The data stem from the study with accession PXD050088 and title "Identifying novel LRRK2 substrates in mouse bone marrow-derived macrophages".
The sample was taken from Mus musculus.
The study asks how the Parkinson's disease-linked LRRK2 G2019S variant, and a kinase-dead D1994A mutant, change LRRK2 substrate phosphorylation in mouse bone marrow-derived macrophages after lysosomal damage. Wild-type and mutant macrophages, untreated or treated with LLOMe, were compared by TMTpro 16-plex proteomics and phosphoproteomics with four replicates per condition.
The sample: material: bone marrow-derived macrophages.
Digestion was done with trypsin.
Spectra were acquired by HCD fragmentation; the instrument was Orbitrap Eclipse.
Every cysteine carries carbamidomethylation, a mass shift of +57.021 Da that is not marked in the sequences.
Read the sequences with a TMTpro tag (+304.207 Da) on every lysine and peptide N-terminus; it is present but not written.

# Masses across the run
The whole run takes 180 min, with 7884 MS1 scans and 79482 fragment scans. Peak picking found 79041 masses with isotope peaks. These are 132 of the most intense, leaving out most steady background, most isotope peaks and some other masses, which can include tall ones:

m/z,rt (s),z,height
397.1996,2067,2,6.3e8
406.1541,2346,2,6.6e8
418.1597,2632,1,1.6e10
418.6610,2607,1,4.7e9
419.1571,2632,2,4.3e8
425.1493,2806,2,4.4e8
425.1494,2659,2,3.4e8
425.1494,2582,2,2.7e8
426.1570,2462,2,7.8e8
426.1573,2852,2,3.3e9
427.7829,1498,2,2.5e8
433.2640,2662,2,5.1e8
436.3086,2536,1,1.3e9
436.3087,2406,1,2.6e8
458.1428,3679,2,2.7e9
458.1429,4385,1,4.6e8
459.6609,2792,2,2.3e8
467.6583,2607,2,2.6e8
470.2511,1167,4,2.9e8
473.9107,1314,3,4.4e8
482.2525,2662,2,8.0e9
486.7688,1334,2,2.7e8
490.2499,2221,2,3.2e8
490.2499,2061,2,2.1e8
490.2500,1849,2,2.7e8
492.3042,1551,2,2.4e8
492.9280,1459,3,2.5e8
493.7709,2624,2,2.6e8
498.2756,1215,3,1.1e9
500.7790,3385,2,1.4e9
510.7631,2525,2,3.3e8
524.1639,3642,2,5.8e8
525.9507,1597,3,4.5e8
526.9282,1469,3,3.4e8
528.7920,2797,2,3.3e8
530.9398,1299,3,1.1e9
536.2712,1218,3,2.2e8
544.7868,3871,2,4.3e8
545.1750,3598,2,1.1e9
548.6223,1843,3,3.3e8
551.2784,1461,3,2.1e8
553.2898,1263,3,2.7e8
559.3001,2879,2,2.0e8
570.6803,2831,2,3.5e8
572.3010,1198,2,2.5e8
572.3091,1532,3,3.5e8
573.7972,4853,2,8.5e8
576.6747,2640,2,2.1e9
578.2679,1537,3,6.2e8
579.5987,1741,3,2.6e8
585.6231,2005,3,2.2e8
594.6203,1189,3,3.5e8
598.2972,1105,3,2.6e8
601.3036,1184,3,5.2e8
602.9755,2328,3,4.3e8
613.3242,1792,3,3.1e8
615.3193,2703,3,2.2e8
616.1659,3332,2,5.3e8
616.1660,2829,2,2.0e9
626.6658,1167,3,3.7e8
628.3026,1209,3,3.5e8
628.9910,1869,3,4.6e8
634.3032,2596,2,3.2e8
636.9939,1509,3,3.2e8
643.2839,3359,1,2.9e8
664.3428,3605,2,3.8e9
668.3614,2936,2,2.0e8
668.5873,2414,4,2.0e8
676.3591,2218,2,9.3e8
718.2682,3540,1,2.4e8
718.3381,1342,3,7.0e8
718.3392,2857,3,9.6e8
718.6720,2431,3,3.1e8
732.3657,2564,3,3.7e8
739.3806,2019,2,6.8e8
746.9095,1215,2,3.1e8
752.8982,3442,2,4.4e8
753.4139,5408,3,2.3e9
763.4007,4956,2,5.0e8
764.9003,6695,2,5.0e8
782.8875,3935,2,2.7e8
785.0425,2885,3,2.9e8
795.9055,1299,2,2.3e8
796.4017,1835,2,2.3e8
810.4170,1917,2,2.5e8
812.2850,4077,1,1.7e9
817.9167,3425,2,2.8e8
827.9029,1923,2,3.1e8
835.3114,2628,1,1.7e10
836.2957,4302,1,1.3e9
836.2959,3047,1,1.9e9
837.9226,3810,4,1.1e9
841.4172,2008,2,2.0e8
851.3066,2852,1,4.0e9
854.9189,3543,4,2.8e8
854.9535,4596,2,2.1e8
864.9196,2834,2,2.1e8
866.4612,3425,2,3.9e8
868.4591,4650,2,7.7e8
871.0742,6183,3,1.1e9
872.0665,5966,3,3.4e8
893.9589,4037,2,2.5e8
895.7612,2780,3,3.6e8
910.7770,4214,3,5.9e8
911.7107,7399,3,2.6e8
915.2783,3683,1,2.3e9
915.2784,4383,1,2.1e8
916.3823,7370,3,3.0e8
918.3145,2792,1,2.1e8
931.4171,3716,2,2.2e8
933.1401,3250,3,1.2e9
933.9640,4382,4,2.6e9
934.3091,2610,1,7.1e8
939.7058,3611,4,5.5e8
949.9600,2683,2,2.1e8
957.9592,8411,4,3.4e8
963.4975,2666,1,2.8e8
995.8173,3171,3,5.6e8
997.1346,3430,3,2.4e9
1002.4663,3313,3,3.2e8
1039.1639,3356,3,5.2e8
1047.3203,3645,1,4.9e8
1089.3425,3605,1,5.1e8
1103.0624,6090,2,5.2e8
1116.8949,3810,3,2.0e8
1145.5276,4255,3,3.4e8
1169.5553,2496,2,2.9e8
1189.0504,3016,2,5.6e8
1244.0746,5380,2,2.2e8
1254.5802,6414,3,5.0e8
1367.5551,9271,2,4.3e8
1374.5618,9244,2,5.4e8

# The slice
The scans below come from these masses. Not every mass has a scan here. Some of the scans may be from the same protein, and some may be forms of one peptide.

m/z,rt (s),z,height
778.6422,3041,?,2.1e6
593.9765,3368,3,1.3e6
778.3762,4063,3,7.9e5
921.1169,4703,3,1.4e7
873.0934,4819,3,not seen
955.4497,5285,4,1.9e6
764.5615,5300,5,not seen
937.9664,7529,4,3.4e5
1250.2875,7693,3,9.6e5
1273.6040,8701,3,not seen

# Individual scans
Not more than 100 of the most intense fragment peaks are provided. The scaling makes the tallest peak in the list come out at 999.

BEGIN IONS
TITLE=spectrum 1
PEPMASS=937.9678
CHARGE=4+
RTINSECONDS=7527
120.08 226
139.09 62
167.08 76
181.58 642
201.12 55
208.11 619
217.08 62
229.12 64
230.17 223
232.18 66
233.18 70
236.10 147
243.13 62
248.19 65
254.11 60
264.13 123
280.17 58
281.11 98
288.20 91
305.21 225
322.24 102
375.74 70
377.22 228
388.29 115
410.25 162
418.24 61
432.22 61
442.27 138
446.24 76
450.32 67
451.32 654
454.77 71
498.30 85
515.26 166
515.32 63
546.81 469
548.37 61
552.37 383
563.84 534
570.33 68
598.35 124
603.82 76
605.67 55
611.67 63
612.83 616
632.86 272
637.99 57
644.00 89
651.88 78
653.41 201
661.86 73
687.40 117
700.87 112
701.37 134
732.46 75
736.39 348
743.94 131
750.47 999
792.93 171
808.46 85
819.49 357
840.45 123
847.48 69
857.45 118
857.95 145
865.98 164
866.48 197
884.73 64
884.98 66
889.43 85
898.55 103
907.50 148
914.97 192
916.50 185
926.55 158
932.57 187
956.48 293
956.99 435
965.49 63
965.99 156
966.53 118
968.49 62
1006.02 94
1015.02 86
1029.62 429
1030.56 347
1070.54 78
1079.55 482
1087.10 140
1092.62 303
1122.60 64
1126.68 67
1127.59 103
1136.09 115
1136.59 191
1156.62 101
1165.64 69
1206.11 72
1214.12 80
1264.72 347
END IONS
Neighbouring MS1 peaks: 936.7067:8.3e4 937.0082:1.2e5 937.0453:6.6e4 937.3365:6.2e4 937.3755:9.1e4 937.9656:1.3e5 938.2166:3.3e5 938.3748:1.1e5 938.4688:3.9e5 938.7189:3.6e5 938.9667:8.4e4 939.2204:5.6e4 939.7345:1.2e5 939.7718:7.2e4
Proposed peptides:
1. HQVRTPS[Phospho]PLALEDTVELSS[Phospho]PPLS[Phospho]PTTK (0.75)
2. HQVRTPS[Phospho]PLALEDTVELS[Phospho]SPPLS[Phospho]PTTK (0.10)
3. HQVRT[Phospho]PSPLALEDTVELSS[Phospho]PPLS[Phospho]PTTK (0.10)
Source protein: Lymphocyte-specific protein 1 (Lsp1, P19973)
Marked peaks for the leading candidate: 750.47 -> y4; 451.32 -> y1; 612.83 -> y8(2+); 563.84 -> y8-H3PO4(2+); 1079.55 -> b16(2+); 546.81 -> b7-H3PO4(2+); 956.99 -> b14-NH3(2+); 1029.62 -> y7-H3PO4; 552.37 -> y2; 819.49 -> y5-H3PO4; 736.39 -> b10(2+); 1030.56 -> y6; 1092.62 -> b7-H3PO4; 956.48 -> b14-H2O(2+); 305.21 -> tag ion; 653.41 -> y3; 866.48 -> b13-H3PO4(2+) 13C; 914.97 -> b13(2+); 1136.59 -> b17(2+) 13C; 932.57 -> y6-H3PO4; 916.50 -> b14-H3PO4(2+); 792.93 -> b11(2+); 865.98 -> b13-H3PO4(2+); 410.25 -> y5-H3PO4(2+); 926.55 -> b5; 857.95 -> b12(2+) 13C; 1087.10 -> b17-H3PO4(2+); 442.27 -> b1; 701.37 -> b9(2+) 13C; 743.94 -> b11-H3PO4(2+); 857.45 -> b12(2+); 687.40 -> b10-H3PO4(2+); 1136.09 -> b17(2+); 700.87 -> b9(2+); 1127.59 -> y7; 898.55 -> a5; 1006.02 -> b15-H2O(2+); 644.00 -> b14(3+); 1015.02 -> b15(2+); 1214.12 -> b19-H3PO4(2+); 651.88 -> b9-H3PO4(2+); 1070.54 -> b16-H2O(2+); 603.82 -> y8-H2O(2+); 732.46 -> y4-H2O; 454.77 -> b5-H2O(2+); 375.74 -> y4(2+); 570.33 -> b2; 1126.68 -> y8-H3PO4; 229.12 -> int VE; 515.32 -> y7-H3PO4(2+); 965.49 -> b14(2+); 217.08 -> int DT; 243.13 -> int LE; 201.12 -> int TV

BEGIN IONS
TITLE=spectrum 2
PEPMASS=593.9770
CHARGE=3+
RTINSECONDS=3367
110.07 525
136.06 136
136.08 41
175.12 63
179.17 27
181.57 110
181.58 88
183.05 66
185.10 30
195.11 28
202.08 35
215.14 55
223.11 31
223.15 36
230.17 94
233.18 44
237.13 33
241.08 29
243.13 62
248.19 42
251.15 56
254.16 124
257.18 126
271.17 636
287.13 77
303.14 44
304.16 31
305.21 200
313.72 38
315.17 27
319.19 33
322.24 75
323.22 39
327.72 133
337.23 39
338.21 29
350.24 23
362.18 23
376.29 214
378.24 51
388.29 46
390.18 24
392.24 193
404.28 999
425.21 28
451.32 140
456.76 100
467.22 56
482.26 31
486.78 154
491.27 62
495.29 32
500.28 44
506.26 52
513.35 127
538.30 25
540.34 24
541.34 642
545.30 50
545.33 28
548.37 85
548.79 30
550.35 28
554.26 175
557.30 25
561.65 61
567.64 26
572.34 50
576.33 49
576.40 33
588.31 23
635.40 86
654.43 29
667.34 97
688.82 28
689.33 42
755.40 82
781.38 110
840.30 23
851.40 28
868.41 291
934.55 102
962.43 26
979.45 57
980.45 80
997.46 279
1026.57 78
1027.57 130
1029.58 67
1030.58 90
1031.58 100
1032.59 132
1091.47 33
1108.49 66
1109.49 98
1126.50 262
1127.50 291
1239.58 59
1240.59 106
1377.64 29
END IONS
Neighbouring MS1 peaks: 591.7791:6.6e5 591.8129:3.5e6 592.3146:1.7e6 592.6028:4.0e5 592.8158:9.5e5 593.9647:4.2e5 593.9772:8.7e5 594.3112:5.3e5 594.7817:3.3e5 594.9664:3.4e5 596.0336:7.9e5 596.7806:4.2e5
Proposed peptides:
1. VHLEESNLSYRE (0.99)
Source protein: Lymphocyte-specific protein 1 (Lsp1, P19973)
Marked peaks: 404.28 -> b1; 541.34 -> b2; 271.17 -> b2(2+); 110.07 -> imm H; 868.41 -> y7; 1127.50 -> y9 13C; 997.46 -> y8; 1126.50 -> y9; 376.29 -> a1; 305.21 -> tag ion; 392.24 -> b4(2+); 554.26 -> y4; 327.72 -> b3(2+); 513.35 -> a2; 781.38 -> y6; 456.76 -> b5(2+); 667.34 -> y5; 287.13 -> y2-NH3; 1108.49 -> y9-H2O; 491.27 -> b6-H2O(2+); 243.13 -> int LE; 1239.58 -> y10; 979.45 -> y8-H2O; 251.15 -> int HL; 467.22 -> y3; 215.14 -> int LE-CO; 500.28 -> b6(2+); 689.33 -> y11(2+) 13C; 136.08 -> imm Y; 223.15 -> int HL-CO; 202.08 -> int SN; 304.16 -> y2; 654.43 -> b3; 688.82 -> y11(2+); 315.17 -> int SNL; 557.30 -> b7(2+); 588.31 -> prec-NH3(3+)

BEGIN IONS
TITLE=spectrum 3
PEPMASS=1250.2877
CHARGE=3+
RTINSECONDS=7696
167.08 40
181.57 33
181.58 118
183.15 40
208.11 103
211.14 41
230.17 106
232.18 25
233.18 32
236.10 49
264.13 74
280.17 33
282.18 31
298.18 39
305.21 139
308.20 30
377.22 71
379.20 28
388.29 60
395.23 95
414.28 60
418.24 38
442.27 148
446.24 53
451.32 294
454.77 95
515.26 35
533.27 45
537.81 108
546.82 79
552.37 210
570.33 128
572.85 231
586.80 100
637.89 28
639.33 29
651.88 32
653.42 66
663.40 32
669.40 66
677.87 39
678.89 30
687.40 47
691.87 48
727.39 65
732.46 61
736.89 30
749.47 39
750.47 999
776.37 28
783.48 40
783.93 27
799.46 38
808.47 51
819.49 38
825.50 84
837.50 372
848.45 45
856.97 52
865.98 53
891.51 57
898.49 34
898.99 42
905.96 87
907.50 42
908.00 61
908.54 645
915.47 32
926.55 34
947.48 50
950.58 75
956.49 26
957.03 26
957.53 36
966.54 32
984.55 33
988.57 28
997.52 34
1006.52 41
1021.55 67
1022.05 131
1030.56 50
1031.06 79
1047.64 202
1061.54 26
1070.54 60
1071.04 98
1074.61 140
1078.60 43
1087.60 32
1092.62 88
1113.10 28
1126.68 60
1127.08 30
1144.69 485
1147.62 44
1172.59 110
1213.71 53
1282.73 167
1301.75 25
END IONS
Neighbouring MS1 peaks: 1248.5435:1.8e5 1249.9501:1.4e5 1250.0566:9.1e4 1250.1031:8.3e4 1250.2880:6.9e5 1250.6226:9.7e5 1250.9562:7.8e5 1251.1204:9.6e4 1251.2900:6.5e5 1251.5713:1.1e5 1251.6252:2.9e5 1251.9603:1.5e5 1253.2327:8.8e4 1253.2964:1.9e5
Proposed peptides:
1. HQVRT[Phospho]PS[Phospho]PLALEDTVELSS[Phospho]PPLSPTTK (0.98)
Source protein: Lymphocyte-specific protein 1 (Lsp1, P19973)
Marked peaks: 750.47 -> y4; 908.54 -> b5-H3PO4; 1144.69 -> y8; 837.50 -> y5; 451.32 -> y1; 572.85 -> y8(2+); 552.37 -> y2; 1047.64 -> y7; 442.27 -> b1; 305.21 -> tag ion; 570.33 -> b2; 1172.59 -> b7-H3PO4; 586.80 -> b7-H3PO4(2+); 1071.04 -> b16-H3PO4(2+) 13C; 395.23 -> int PPLS; 454.77 -> b5-H3PO4(2+); 905.96 -> b13-H3PO4(2+); 825.50 -> b4; 950.58 -> y6; 669.40 -> b3; 653.42 -> y3; 727.39 -> b10-H3PO4(2+); 732.46 -> y4-H2O; 1126.68 -> y8-H2O; 414.28 -> a1; 1070.54 -> b16-H3PO4(2+); 1213.71 -> y9-H3PO4; 808.47 -> b4-NH3; 691.87 -> b9-H3PO4(2+); 848.45 -> b12-H3PO4(2+); 1006.52 -> b5; 211.14 -> int PL; 183.15 -> int PL-CO; 298.18 -> int PLS; 819.49 -> y5-H2O; 280.17 -> int PLS-H2O; 282.18 -> int PLA; 1127.08 -> b17-H3PO4(2+); 308.20 -> int PPL; 639.33 -> int PLALED; 776.37 -> b10(2+); 783.93 -> b11-H3PO4(2+); 956.49 -> b14-H3PO4(2+)

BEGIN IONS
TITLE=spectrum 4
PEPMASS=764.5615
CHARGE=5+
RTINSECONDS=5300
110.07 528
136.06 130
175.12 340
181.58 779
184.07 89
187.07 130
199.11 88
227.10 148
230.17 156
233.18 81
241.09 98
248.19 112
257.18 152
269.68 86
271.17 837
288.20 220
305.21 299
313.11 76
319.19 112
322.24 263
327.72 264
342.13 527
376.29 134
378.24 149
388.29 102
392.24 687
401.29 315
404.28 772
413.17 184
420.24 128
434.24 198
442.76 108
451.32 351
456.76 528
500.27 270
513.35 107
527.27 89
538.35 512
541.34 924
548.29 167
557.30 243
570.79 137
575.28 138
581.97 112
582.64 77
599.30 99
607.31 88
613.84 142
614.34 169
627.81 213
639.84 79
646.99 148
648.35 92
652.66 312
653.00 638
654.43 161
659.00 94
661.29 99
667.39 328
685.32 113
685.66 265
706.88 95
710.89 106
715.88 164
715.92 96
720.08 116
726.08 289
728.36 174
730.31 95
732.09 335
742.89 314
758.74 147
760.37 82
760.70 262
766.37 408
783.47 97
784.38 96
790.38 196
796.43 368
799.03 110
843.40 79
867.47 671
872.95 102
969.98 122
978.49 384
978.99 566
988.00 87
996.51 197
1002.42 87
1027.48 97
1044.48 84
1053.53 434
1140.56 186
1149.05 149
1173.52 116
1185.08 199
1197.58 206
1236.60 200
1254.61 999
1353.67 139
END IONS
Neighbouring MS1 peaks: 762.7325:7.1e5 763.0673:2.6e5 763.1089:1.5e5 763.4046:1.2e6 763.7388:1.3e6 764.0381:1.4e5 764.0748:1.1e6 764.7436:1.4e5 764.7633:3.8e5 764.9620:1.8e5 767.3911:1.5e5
Relative to scan 2, the neutral mass is about 2038.86 Da heavier. The peaks in common include that scan's b2, b2(2+), b3, b3(2+), b4(2+), b5(2+), b6(2+) and b7(2+).
Proposed peptides:
1. VHLEESNLS[Phospho]YREPDPEDAVGGSGEAEEHLIR (0.90)
2. VHLEES[Phospho]NLSYREPDPEDAVGGSGEAEEHLIR (0.10)
Source protein: Lymphocyte-specific protein 1 (Lsp1, P19973)
Marked peaks for the leading candidate: 1254.61 -> y12; 541.34 -> b2; 271.17 -> b2(2+); 404.28 -> b1; 392.24 -> b4(2+); 867.47 -> y7; 110.07 -> imm H; 456.76 -> b5(2+); 342.13 -> int EPD; 538.35 -> y4; 1053.53 -> y9; 978.49 -> y8-H2O; 796.43 -> y6; 175.12 -> y1; 667.39 -> y5; 401.29 -> y3; 305.21 -> tag ion; 500.27 -> b6(2+); 685.66 -> b14(3+) 13C; 327.72 -> b3(2+); 557.30 -> b7(2+); 288.20 -> y2; 627.81 -> y12(2+); 1197.58 -> y11; 1236.60 -> y12-H2O; 434.24 -> y7(2+); 996.51 -> y8; 1140.56 -> y10; 413.17 -> int PEDA; 614.34 -> b8(2+) 13C; 548.29 -> b7-H2O(2+); 654.43 -> b3; 1149.05 -> b17-H3PO4(2+); 227.10 -> int EP; 613.84 -> b8(2+); 1353.67 -> y13; 570.79 -> y10(2+); 376.29 -> a1; 187.07 -> int DA; 685.32 -> b14(3+); 799.03 -> b17(3+); 513.35 -> a2; 599.30 -> y11(2+); 1027.48 -> b14(2+); 783.47 -> b4; 648.35 -> b9-H3PO4(2+); 527.27 -> y9(2+); 199.11 -> int EP-CO; 269.68 -> y4(2+)

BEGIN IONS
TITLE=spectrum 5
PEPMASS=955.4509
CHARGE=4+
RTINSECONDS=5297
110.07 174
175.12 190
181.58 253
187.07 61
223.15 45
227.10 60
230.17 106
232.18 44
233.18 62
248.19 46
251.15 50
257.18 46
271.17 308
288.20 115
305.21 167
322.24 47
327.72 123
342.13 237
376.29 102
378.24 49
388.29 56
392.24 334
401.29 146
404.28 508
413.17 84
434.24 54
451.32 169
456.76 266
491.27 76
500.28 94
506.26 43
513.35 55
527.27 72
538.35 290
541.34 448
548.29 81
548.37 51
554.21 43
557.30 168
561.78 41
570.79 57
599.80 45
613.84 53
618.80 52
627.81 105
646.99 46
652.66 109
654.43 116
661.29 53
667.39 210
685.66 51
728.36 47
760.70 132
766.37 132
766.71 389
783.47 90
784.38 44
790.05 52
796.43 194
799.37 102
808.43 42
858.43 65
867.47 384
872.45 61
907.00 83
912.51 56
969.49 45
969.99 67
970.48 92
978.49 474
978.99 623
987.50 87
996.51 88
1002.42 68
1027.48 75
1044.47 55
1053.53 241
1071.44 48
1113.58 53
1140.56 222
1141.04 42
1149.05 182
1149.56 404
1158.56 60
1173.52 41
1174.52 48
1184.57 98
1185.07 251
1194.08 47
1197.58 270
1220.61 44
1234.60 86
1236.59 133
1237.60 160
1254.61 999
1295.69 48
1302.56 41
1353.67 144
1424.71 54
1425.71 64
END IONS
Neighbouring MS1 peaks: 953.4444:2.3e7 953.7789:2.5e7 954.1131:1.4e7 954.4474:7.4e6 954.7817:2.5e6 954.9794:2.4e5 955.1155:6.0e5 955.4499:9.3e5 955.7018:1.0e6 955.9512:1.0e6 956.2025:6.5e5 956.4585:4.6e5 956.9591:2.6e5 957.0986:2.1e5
The same neutral mass as scan 4, at another charge and at about the same time. Shared peaks include that scan's y9, y9(2+), y10, y10(2+), y11, y12, y12(2+) and y13.
Proposed peptides:
1. VHLEESNLS[Phospho]YREPDPEDAVGGSGEAEEHLIR (0.95)
Source protein: Lymphocyte-specific protein 1 (Lsp1, P19973)
Marked peaks: 1254.61 -> y12; 404.28 -> b1; 978.49 -> y8-H2O; 541.34 -> b2; 1149.56 -> b17-H3PO4(2+) 13C; 867.47 -> y7; 392.24 -> b4(2+); 271.17 -> b2(2+); 538.35 -> y4; 1197.58 -> y11; 456.76 -> b5(2+); 1185.07 -> b18-H3PO4(2+) 13C; 1053.53 -> y9; 342.13 -> int EPD; 1140.56 -> y10; 667.39 -> y5; 796.43 -> y6; 175.12 -> y1; 1149.05 -> b17-H3PO4(2+); 110.07 -> imm H; 557.30 -> b7(2+); 305.21 -> tag ion; 1237.60 -> y12-H2O 13C; 401.29 -> y3; 1353.67 -> y13; 1236.59 -> y12-H2O; 327.72 -> b3(2+); 654.43 -> b3; 288.20 -> y2; 627.81 -> y12(2+); 376.29 -> a1; 1184.57 -> b18-H3PO4(2+); 500.28 -> b6(2+); 783.47 -> b4; 996.51 -> y8; 413.17 -> int PEDA; 548.29 -> b7-H2O(2+); 491.27 -> b6-H2O(2+); 1027.48 -> b14(2+); 527.27 -> y9(2+); 1425.71 -> y14 13C; 187.07 -> int DA; 872.45 -> b12-H3PO4(2+); 227.10 -> int EP; 570.79 -> y10(2+); 912.51 -> b5; 513.35 -> a2; 1424.71 -> y14; 434.24 -> y7(2+); 1113.58 -> b7; 613.84 -> b8(2+); 618.80 -> y12-H2O(2+); 251.15 -> int HL; 1295.69 -> b9-H3PO4; 223.15 -> int HL-CO; 554.21 -> int PDPED; 561.78 -> y10-H2O(2+)

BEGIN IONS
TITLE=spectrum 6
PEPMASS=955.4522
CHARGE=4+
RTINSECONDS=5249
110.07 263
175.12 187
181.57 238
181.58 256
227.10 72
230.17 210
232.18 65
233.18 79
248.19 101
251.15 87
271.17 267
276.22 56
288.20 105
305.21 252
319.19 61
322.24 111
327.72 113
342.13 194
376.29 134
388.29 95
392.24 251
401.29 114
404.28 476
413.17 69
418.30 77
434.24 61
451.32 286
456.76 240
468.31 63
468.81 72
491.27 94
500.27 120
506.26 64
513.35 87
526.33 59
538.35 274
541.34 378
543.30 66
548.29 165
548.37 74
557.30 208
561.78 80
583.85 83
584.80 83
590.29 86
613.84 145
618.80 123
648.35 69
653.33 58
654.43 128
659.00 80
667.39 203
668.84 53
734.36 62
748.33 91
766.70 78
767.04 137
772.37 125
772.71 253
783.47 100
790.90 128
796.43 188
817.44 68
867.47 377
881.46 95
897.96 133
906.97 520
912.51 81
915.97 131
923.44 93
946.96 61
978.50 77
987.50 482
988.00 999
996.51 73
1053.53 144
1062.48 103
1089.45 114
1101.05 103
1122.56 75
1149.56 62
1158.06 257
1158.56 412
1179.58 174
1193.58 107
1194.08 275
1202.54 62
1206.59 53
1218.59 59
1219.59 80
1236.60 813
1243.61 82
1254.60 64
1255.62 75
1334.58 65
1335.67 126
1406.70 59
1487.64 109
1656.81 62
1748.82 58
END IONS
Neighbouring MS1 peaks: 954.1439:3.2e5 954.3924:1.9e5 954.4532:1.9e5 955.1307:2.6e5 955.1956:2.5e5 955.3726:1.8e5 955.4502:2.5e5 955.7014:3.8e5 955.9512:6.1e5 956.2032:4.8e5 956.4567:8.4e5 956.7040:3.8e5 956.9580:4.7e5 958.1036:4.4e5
The same precursor as scan 5. A modification may sit on another residue here, which would move the fragments between the two sites. The peaks in common include that scan's y3, y4, y5, y6, y7, y7(2+), y8 and y9.
Proposed peptides:
1. VHLEESNLSYREPDPEDAVGGS[Phospho]GEAEEHLIR (0.99)
Source protein: Lymphocyte-specific protein 1 (Lsp1, P19973)
Marked peaks: 988.00 -> b14(2+) 13C; 1236.60 -> y12-H3PO4; 987.50 -> b14(2+); 404.28 -> b1; 1158.56 -> b17(2+) 13C; 541.34 -> b2; 867.47 -> y7; 1194.08 -> b18(2+) 13C; 538.35 -> y4; 271.17 -> b2(2+); 110.07 -> imm H; 1158.06 -> b17(2+); 772.71 -> b17(3+) 13C; 305.21 -> tag ion; 392.24 -> b4(2+); 456.76 -> b5(2+); 557.30 -> b7(2+); 667.39 -> y5; 342.13 -> int EPD; 796.43 -> y6; 175.12 -> y1; 1179.58 -> y11-H3PO4; 548.29 -> b7-H2O(2+); 613.84 -> b8(2+); 1053.53 -> y9; 376.29 -> a1; 654.43 -> b3; 1335.67 -> y13-H3PO4; 772.37 -> b17(3+); 618.80 -> y12-H3PO4(2+); 500.27 -> b6(2+); 401.29 -> y3; 327.72 -> b3(2+); 1193.58 -> b18(2+); 288.20 -> y2; 783.47 -> b4; 881.46 -> b12(2+); 491.27 -> b6-H2O(2+); 513.35 -> a2; 251.15 -> int HL; 590.29 -> y11-H3PO4(2+); 912.51 -> b5; 561.78 -> y10-H3PO4(2+); 978.50 -> y8-H2O; 1122.56 -> y10-H3PO4; 996.51 -> y8; 227.10 -> int EP; 413.17 -> int PEDA; 648.35 -> b9-H2O(2+); 1334.58 -> y12; 1149.56 -> b17-NH3(2+); 434.24 -> y7(2+); 1406.70 -> y14-H3PO4

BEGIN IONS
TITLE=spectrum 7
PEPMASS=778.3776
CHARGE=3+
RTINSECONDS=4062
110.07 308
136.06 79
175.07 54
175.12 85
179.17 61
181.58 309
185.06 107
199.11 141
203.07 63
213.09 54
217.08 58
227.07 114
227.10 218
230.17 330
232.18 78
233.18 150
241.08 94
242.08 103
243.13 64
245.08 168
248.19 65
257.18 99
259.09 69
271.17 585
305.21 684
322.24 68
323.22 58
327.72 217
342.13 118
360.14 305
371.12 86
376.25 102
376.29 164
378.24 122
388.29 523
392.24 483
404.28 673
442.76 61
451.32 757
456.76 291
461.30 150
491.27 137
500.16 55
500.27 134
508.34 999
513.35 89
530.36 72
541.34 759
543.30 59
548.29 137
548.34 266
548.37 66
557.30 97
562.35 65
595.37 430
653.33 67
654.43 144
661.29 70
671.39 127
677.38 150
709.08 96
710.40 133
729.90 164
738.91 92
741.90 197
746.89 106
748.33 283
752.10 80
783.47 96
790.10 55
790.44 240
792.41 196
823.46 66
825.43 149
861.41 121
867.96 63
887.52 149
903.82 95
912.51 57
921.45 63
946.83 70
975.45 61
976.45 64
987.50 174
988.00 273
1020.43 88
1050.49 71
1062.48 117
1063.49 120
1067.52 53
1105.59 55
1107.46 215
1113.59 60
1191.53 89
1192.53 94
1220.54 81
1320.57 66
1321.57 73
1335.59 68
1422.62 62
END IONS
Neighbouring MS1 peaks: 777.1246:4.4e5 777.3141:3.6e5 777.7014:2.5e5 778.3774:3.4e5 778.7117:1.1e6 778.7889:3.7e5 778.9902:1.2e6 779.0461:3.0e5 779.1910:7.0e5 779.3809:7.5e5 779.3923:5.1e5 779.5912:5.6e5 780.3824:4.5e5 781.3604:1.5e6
Against scan 2, the neutral mass is about 553.20 Da heavier. Recurring here: that scan's b2, b2(2+), b3, b3(2+), b4(2+), b5(2+), b6(2+) and b7(2+). Moved by the same mass: scan 2's y3 to 1020.43 (y8 here), y4 to 1107.46 (y9 here), y5 to 1220.54 (y10 here).
Proposed peptides:
1. VHLEESNLSYREPDPED (0.99)
Source protein: Lymphocyte-specific protein 1 (Lsp1, P19973)
Marked peaks: 541.34 -> b2; 305.21 -> tag ion; 404.28 -> b1; 271.17 -> b2(2+); 392.24 -> b4(2+); 110.07 -> imm H; 360.14 -> y3; 456.76 -> b5(2+); 988.00 -> b14(2+) 13C; 327.72 -> b3(2+); 1107.46 -> y9; 987.50 -> b14(2+); 245.08 -> y2-H2O; 376.29 -> a1; 654.43 -> b3; 491.27 -> b6-H2O(2+); 548.29 -> b7-H2O(2+); 500.27 -> b6(2+); 342.13 -> y3-H2O; 557.30 -> b7(2+); 783.47 -> b4; 513.35 -> a2; 1020.43 -> y8; 1220.54 -> y10; 1113.59 -> b7; 912.51 -> b5

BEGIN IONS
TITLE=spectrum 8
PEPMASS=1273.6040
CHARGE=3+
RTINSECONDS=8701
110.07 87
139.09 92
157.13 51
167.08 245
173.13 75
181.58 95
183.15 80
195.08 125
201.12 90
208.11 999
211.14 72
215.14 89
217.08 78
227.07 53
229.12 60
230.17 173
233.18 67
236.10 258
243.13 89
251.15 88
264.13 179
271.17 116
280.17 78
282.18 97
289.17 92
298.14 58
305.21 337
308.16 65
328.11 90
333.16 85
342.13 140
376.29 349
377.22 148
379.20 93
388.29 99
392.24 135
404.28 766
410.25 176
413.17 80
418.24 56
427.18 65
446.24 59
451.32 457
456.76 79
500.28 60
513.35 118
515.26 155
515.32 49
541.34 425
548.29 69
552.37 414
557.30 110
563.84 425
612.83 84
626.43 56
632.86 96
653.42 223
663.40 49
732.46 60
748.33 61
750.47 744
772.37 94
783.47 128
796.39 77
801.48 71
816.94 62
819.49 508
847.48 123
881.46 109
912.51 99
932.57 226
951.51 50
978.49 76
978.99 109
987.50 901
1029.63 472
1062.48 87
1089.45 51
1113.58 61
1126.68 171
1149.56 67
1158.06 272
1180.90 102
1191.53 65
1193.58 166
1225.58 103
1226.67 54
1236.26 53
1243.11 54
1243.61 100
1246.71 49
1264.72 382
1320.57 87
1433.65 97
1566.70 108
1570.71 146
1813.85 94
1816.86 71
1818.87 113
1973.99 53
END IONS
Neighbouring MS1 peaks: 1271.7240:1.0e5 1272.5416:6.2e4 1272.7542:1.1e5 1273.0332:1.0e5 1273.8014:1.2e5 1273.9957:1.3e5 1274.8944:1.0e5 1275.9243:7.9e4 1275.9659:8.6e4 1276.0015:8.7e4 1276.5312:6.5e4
Same neutral mass as scan 6, at another charge, but 58 min later. Shared peaks include that scan's b5, b5(2+), b6(2+), b7(2+), b12(2+), b14(2+), b17(2+) and b18(2+).
Proposed peptides:
1. VHLEESNLSYREPDPEDAVGGS[Phospho]GEAEEHLIR (0.90)
Source protein: Lymphocyte-specific protein 1 (Lsp1, P19973)
Marked peaks: 987.50 -> b14(2+); 404.28 -> b1; 541.34 -> b2; 376.29 -> a1; 305.21 -> tag ion; 1158.06 -> b17(2+); 1193.58 -> b18(2+); 342.13 -> int EPD; 392.24 -> b4(2+); 783.47 -> b4; 513.35 -> a2; 271.17 -> b2(2+); 557.30 -> b7(2+); 978.99 -> b14-NH3(2+); 881.46 -> b12(2+); 1243.61 -> b19(2+) 13C; 912.51 -> b5; 1433.65 -> y13; 110.07 -> imm H; 413.17 -> int PEDA; 456.76 -> b5(2+); 978.49 -> y8-H2O; 548.29 -> b7-H2O(2+); 1149.56 -> b17-NH3(2+); 816.94 -> b11(2+); 1113.58 -> b7; 500.28 -> b6(2+); 626.43 -> a3; 1243.11 -> b19(2+); 1226.67 -> b8; 1973.99 -> b14

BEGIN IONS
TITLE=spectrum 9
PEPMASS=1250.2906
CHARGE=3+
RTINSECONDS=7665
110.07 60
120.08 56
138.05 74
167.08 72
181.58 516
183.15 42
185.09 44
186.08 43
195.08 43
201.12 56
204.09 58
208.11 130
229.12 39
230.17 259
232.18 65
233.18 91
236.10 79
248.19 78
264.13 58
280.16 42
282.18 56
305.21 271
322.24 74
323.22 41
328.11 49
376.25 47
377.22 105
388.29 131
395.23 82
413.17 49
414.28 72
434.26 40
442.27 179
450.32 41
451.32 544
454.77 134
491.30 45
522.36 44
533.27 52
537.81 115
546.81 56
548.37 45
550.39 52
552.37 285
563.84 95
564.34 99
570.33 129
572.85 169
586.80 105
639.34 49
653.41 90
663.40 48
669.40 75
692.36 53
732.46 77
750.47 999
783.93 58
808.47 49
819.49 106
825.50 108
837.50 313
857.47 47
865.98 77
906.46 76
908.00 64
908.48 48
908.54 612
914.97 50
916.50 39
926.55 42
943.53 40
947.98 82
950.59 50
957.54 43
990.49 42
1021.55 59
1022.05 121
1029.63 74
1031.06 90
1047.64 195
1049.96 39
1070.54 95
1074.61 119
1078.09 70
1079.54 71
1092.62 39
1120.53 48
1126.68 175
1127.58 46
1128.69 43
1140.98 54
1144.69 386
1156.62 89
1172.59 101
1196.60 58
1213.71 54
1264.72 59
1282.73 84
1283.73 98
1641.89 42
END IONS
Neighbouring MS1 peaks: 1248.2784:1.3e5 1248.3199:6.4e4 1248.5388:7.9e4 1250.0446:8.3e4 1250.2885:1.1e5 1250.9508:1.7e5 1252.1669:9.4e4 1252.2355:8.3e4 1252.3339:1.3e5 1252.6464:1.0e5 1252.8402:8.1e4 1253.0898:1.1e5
The same precursor as scan 3. A modification may sit on another residue here, which would move the fragments between the two sites. The peaks in common include that scan's y2, y3, y4, y5, y6, y7, y8 and y8(2+).
Proposed peptides:
1. HQVRT[Phospho]PSPLALEDTVELS[Phospho]S[Phospho]PPLSPTTK (0.85)
2. HQVRT[Phospho]PSPLALEDT[Phospho]VELSS[Phospho]PPLSPTTK (0.05)
3. HQVRTPS[Phospho]PLALEDTVELS[Phospho]S[Phospho]PPLSPTTK (0.05)
Source protein: Lymphocyte-specific protein 1 (Lsp1, P19973)
Marked peaks for the leading candidate: 750.47 -> y4; 908.54 -> b5-H3PO4; 451.32 -> y1; 1144.69 -> y8; 837.50 -> y5; 552.37 -> y2; 305.21 -> tag ion; 1047.64 -> y7; 442.27 -> b1; 1126.68 -> y8-H2O; 572.85 -> y8(2+); 454.77 -> b5-H3PO4(2+); 570.33 -> b2; 825.50 -> b4; 819.49 -> y5-H2O; 586.80 -> b7-H2O(2+); 1172.59 -> b7-H2O; 564.34 -> y8-H2O(2+) 13C; 1070.54 -> b16-H2O(2+); 563.84 -> y8-H2O(2+); 653.41 -> y3; 395.23 -> int PSPL; 865.98 -> b13-H3PO4(2+); 732.46 -> y4-H2O; 906.46 -> b13-NH3(2+); 669.40 -> b3; 1029.63 -> y7-H2O; 414.28 -> a1; 167.08 -> int PS-H2O; 1079.54 -> b16(2+); 110.07 -> imm H; 783.93 -> b11-H2O(2+); 282.18 -> int PLA; 201.12 -> int TV; 546.81 -> b7-H3PO4(2+); 1213.71 -> y9-H3PO4; 692.36 -> b9-NH3(2+); 950.59 -> y6; 914.97 -> b13(2+); 639.34 -> int PLALED; 808.47 -> b4-NH3; 1127.58 -> b17-NH3(2+); 185.09 -> int PS; 1092.62 -> b7-H3PO4; 229.12 -> int VE; 916.50 -> b14-H3PO4(2+)

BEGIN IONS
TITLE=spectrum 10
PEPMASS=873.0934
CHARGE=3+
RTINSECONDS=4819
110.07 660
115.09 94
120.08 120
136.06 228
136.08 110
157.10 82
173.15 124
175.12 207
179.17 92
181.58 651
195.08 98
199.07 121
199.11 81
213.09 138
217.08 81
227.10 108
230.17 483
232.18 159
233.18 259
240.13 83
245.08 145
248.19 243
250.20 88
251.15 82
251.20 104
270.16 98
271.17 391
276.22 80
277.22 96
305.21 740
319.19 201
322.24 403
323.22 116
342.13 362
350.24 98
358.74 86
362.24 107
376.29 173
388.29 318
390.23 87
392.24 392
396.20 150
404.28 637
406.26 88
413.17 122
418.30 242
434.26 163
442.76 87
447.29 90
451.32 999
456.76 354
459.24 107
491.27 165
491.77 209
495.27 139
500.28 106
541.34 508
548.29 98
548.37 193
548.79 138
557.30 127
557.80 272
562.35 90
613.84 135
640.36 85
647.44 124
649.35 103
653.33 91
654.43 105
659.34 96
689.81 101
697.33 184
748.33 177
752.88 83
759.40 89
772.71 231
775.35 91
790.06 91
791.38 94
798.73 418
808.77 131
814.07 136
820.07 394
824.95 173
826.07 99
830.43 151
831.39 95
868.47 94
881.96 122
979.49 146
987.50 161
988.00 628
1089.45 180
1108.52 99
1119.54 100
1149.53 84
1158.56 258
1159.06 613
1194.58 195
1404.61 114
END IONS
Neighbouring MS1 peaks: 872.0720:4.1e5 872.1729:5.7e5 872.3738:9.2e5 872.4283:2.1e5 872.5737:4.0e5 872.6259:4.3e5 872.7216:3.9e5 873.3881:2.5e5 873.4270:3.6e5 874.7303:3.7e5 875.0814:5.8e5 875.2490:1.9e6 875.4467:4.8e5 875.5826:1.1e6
Against scan 7, this peptide measures about 284.15 Da heavier. Recurring here: scan 7's b2, b2(2+), b3, b4(2+), b5(2+), b6(2+), b7(2+) and b14(2+).
Proposed peptides:
1. VHLEESNLSYREPDPEDAVGG (0.80)
Source protein: Lymphocyte-specific protein 1 (Lsp1, P19973), if the peptide is right
Marked peaks: 305.21 -> tag ion; 110.07 -> imm H; 404.28 -> b1; 541.34 -> b2; 392.24 -> b4(2+); 271.17 -> b2(2+); 342.13 -> int EPD; 456.76 -> b5(2+); 376.29 -> a1; 491.27 -> b6-H2O(2+); 987.50 -> b14(2+); 613.84 -> b8(2+); 557.30 -> b7(2+); 413.17 -> int PEDA; 136.08 -> imm Y; 500.28 -> b6(2+); 654.43 -> b3; 548.29 -> b7-H2O(2+)

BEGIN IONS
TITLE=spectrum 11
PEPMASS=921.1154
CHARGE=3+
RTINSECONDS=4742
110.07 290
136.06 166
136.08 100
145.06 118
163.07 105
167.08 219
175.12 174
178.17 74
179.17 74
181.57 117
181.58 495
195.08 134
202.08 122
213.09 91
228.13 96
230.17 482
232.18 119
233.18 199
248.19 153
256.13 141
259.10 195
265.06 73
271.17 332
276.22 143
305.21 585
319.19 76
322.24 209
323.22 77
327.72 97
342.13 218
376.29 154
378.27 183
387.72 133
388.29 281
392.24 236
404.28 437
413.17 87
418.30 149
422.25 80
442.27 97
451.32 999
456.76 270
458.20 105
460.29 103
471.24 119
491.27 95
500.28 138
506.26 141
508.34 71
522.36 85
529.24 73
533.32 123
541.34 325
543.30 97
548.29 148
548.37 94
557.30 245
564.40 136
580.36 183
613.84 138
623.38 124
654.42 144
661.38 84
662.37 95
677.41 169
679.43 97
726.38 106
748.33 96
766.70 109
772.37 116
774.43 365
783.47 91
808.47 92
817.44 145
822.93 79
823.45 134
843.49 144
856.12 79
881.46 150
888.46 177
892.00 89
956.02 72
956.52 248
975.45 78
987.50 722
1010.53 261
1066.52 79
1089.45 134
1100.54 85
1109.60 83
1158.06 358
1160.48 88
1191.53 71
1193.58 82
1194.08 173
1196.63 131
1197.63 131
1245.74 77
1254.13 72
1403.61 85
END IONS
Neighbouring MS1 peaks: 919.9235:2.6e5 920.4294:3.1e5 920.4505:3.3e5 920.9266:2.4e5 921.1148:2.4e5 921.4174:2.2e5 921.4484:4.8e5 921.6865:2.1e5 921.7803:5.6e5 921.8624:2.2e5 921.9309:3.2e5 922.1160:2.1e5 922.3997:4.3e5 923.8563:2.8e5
Against scan 7, this peptide measures about 428.21 Da heavier. The peaks in common include scan 7's b3, b3(2+), b4, b4(2+), b5(2+), b6(2+), b7(2+) and b14(2+).
Proposed peptides:
1. VHLEESNLSYREPDPEDAVGGSG (0.99)
Source protein: Lymphocyte-specific protein 1 (Lsp1, P19973)
Marked peaks: 987.50 -> b14(2+); 305.21 -> tag ion; 404.28 -> b1; 1158.06 -> b17(2+); 271.17 -> b2(2+); 541.34 -> b2; 110.07 -> imm H; 456.76 -> b5(2+); 557.30 -> b7(2+); 392.24 -> b4(2+); 342.13 -> int EPD; 259.10 -> y4-H2O; 1194.08 -> b18(2+) 13C; 376.29 -> a1; 881.46 -> b12(2+); 548.29 -> b7-H2O(2+); 654.42 -> b3; 613.84 -> b8(2+); 500.28 -> b6(2+); 202.08 -> y3-H2O; 145.06 -> y2-H2O; 163.07 -> y2; 136.08 -> imm Y; 327.72 -> b3(2+); 228.13 -> int AVG; 491.27 -> b6-H2O(2+); 783.47 -> b4; 413.17 -> int PEDA; 1100.54 -> b16(2+); 1193.58 -> b18(2+)

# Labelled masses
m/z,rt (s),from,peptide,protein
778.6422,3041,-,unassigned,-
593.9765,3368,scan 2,VHLEESNLSYRE,Lsp1
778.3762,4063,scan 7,VHLEESNLSYREPDPED,Lsp1
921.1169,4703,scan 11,VHLEESNLSYREPDPEDAVGGSG,Lsp1
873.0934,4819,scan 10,VHLEESNLSYREPDPEDAVGG (uncertain),"Lsp1, if the peptide is right"
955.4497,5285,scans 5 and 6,VHLEESNLSYREPDPEDAVGGS[Phospho]GEAEEHLIR,Lsp1
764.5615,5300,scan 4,VHLEESNLS[Phospho]YREPDPEDAVGGSGEAEEHLIR (site uncertain),Lsp1
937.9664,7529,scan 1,HQVRTPS[Phospho]PLALEDTVELSS[Phospho]PPLS[Phospho]PTTK (site uncertain),Lsp1
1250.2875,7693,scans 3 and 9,HQVRT[Phospho]PS[Phospho]PLALEDTVELSS[Phospho]PPLSPTTK,Lsp1
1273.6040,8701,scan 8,VHLEESNLSYREPDPEDAVGGS[Phospho]GEAEEHLIR,Lsp1

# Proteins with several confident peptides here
- Scans 1, 2, 3, 4, 5, 6, 7, 8, 9 and 11: 5 peptides of Lymphocyte-specific protein 1 (Lsp1, P19973). These scans cover residues 131-188 of its 330 residues. Scan 10 may belong here too.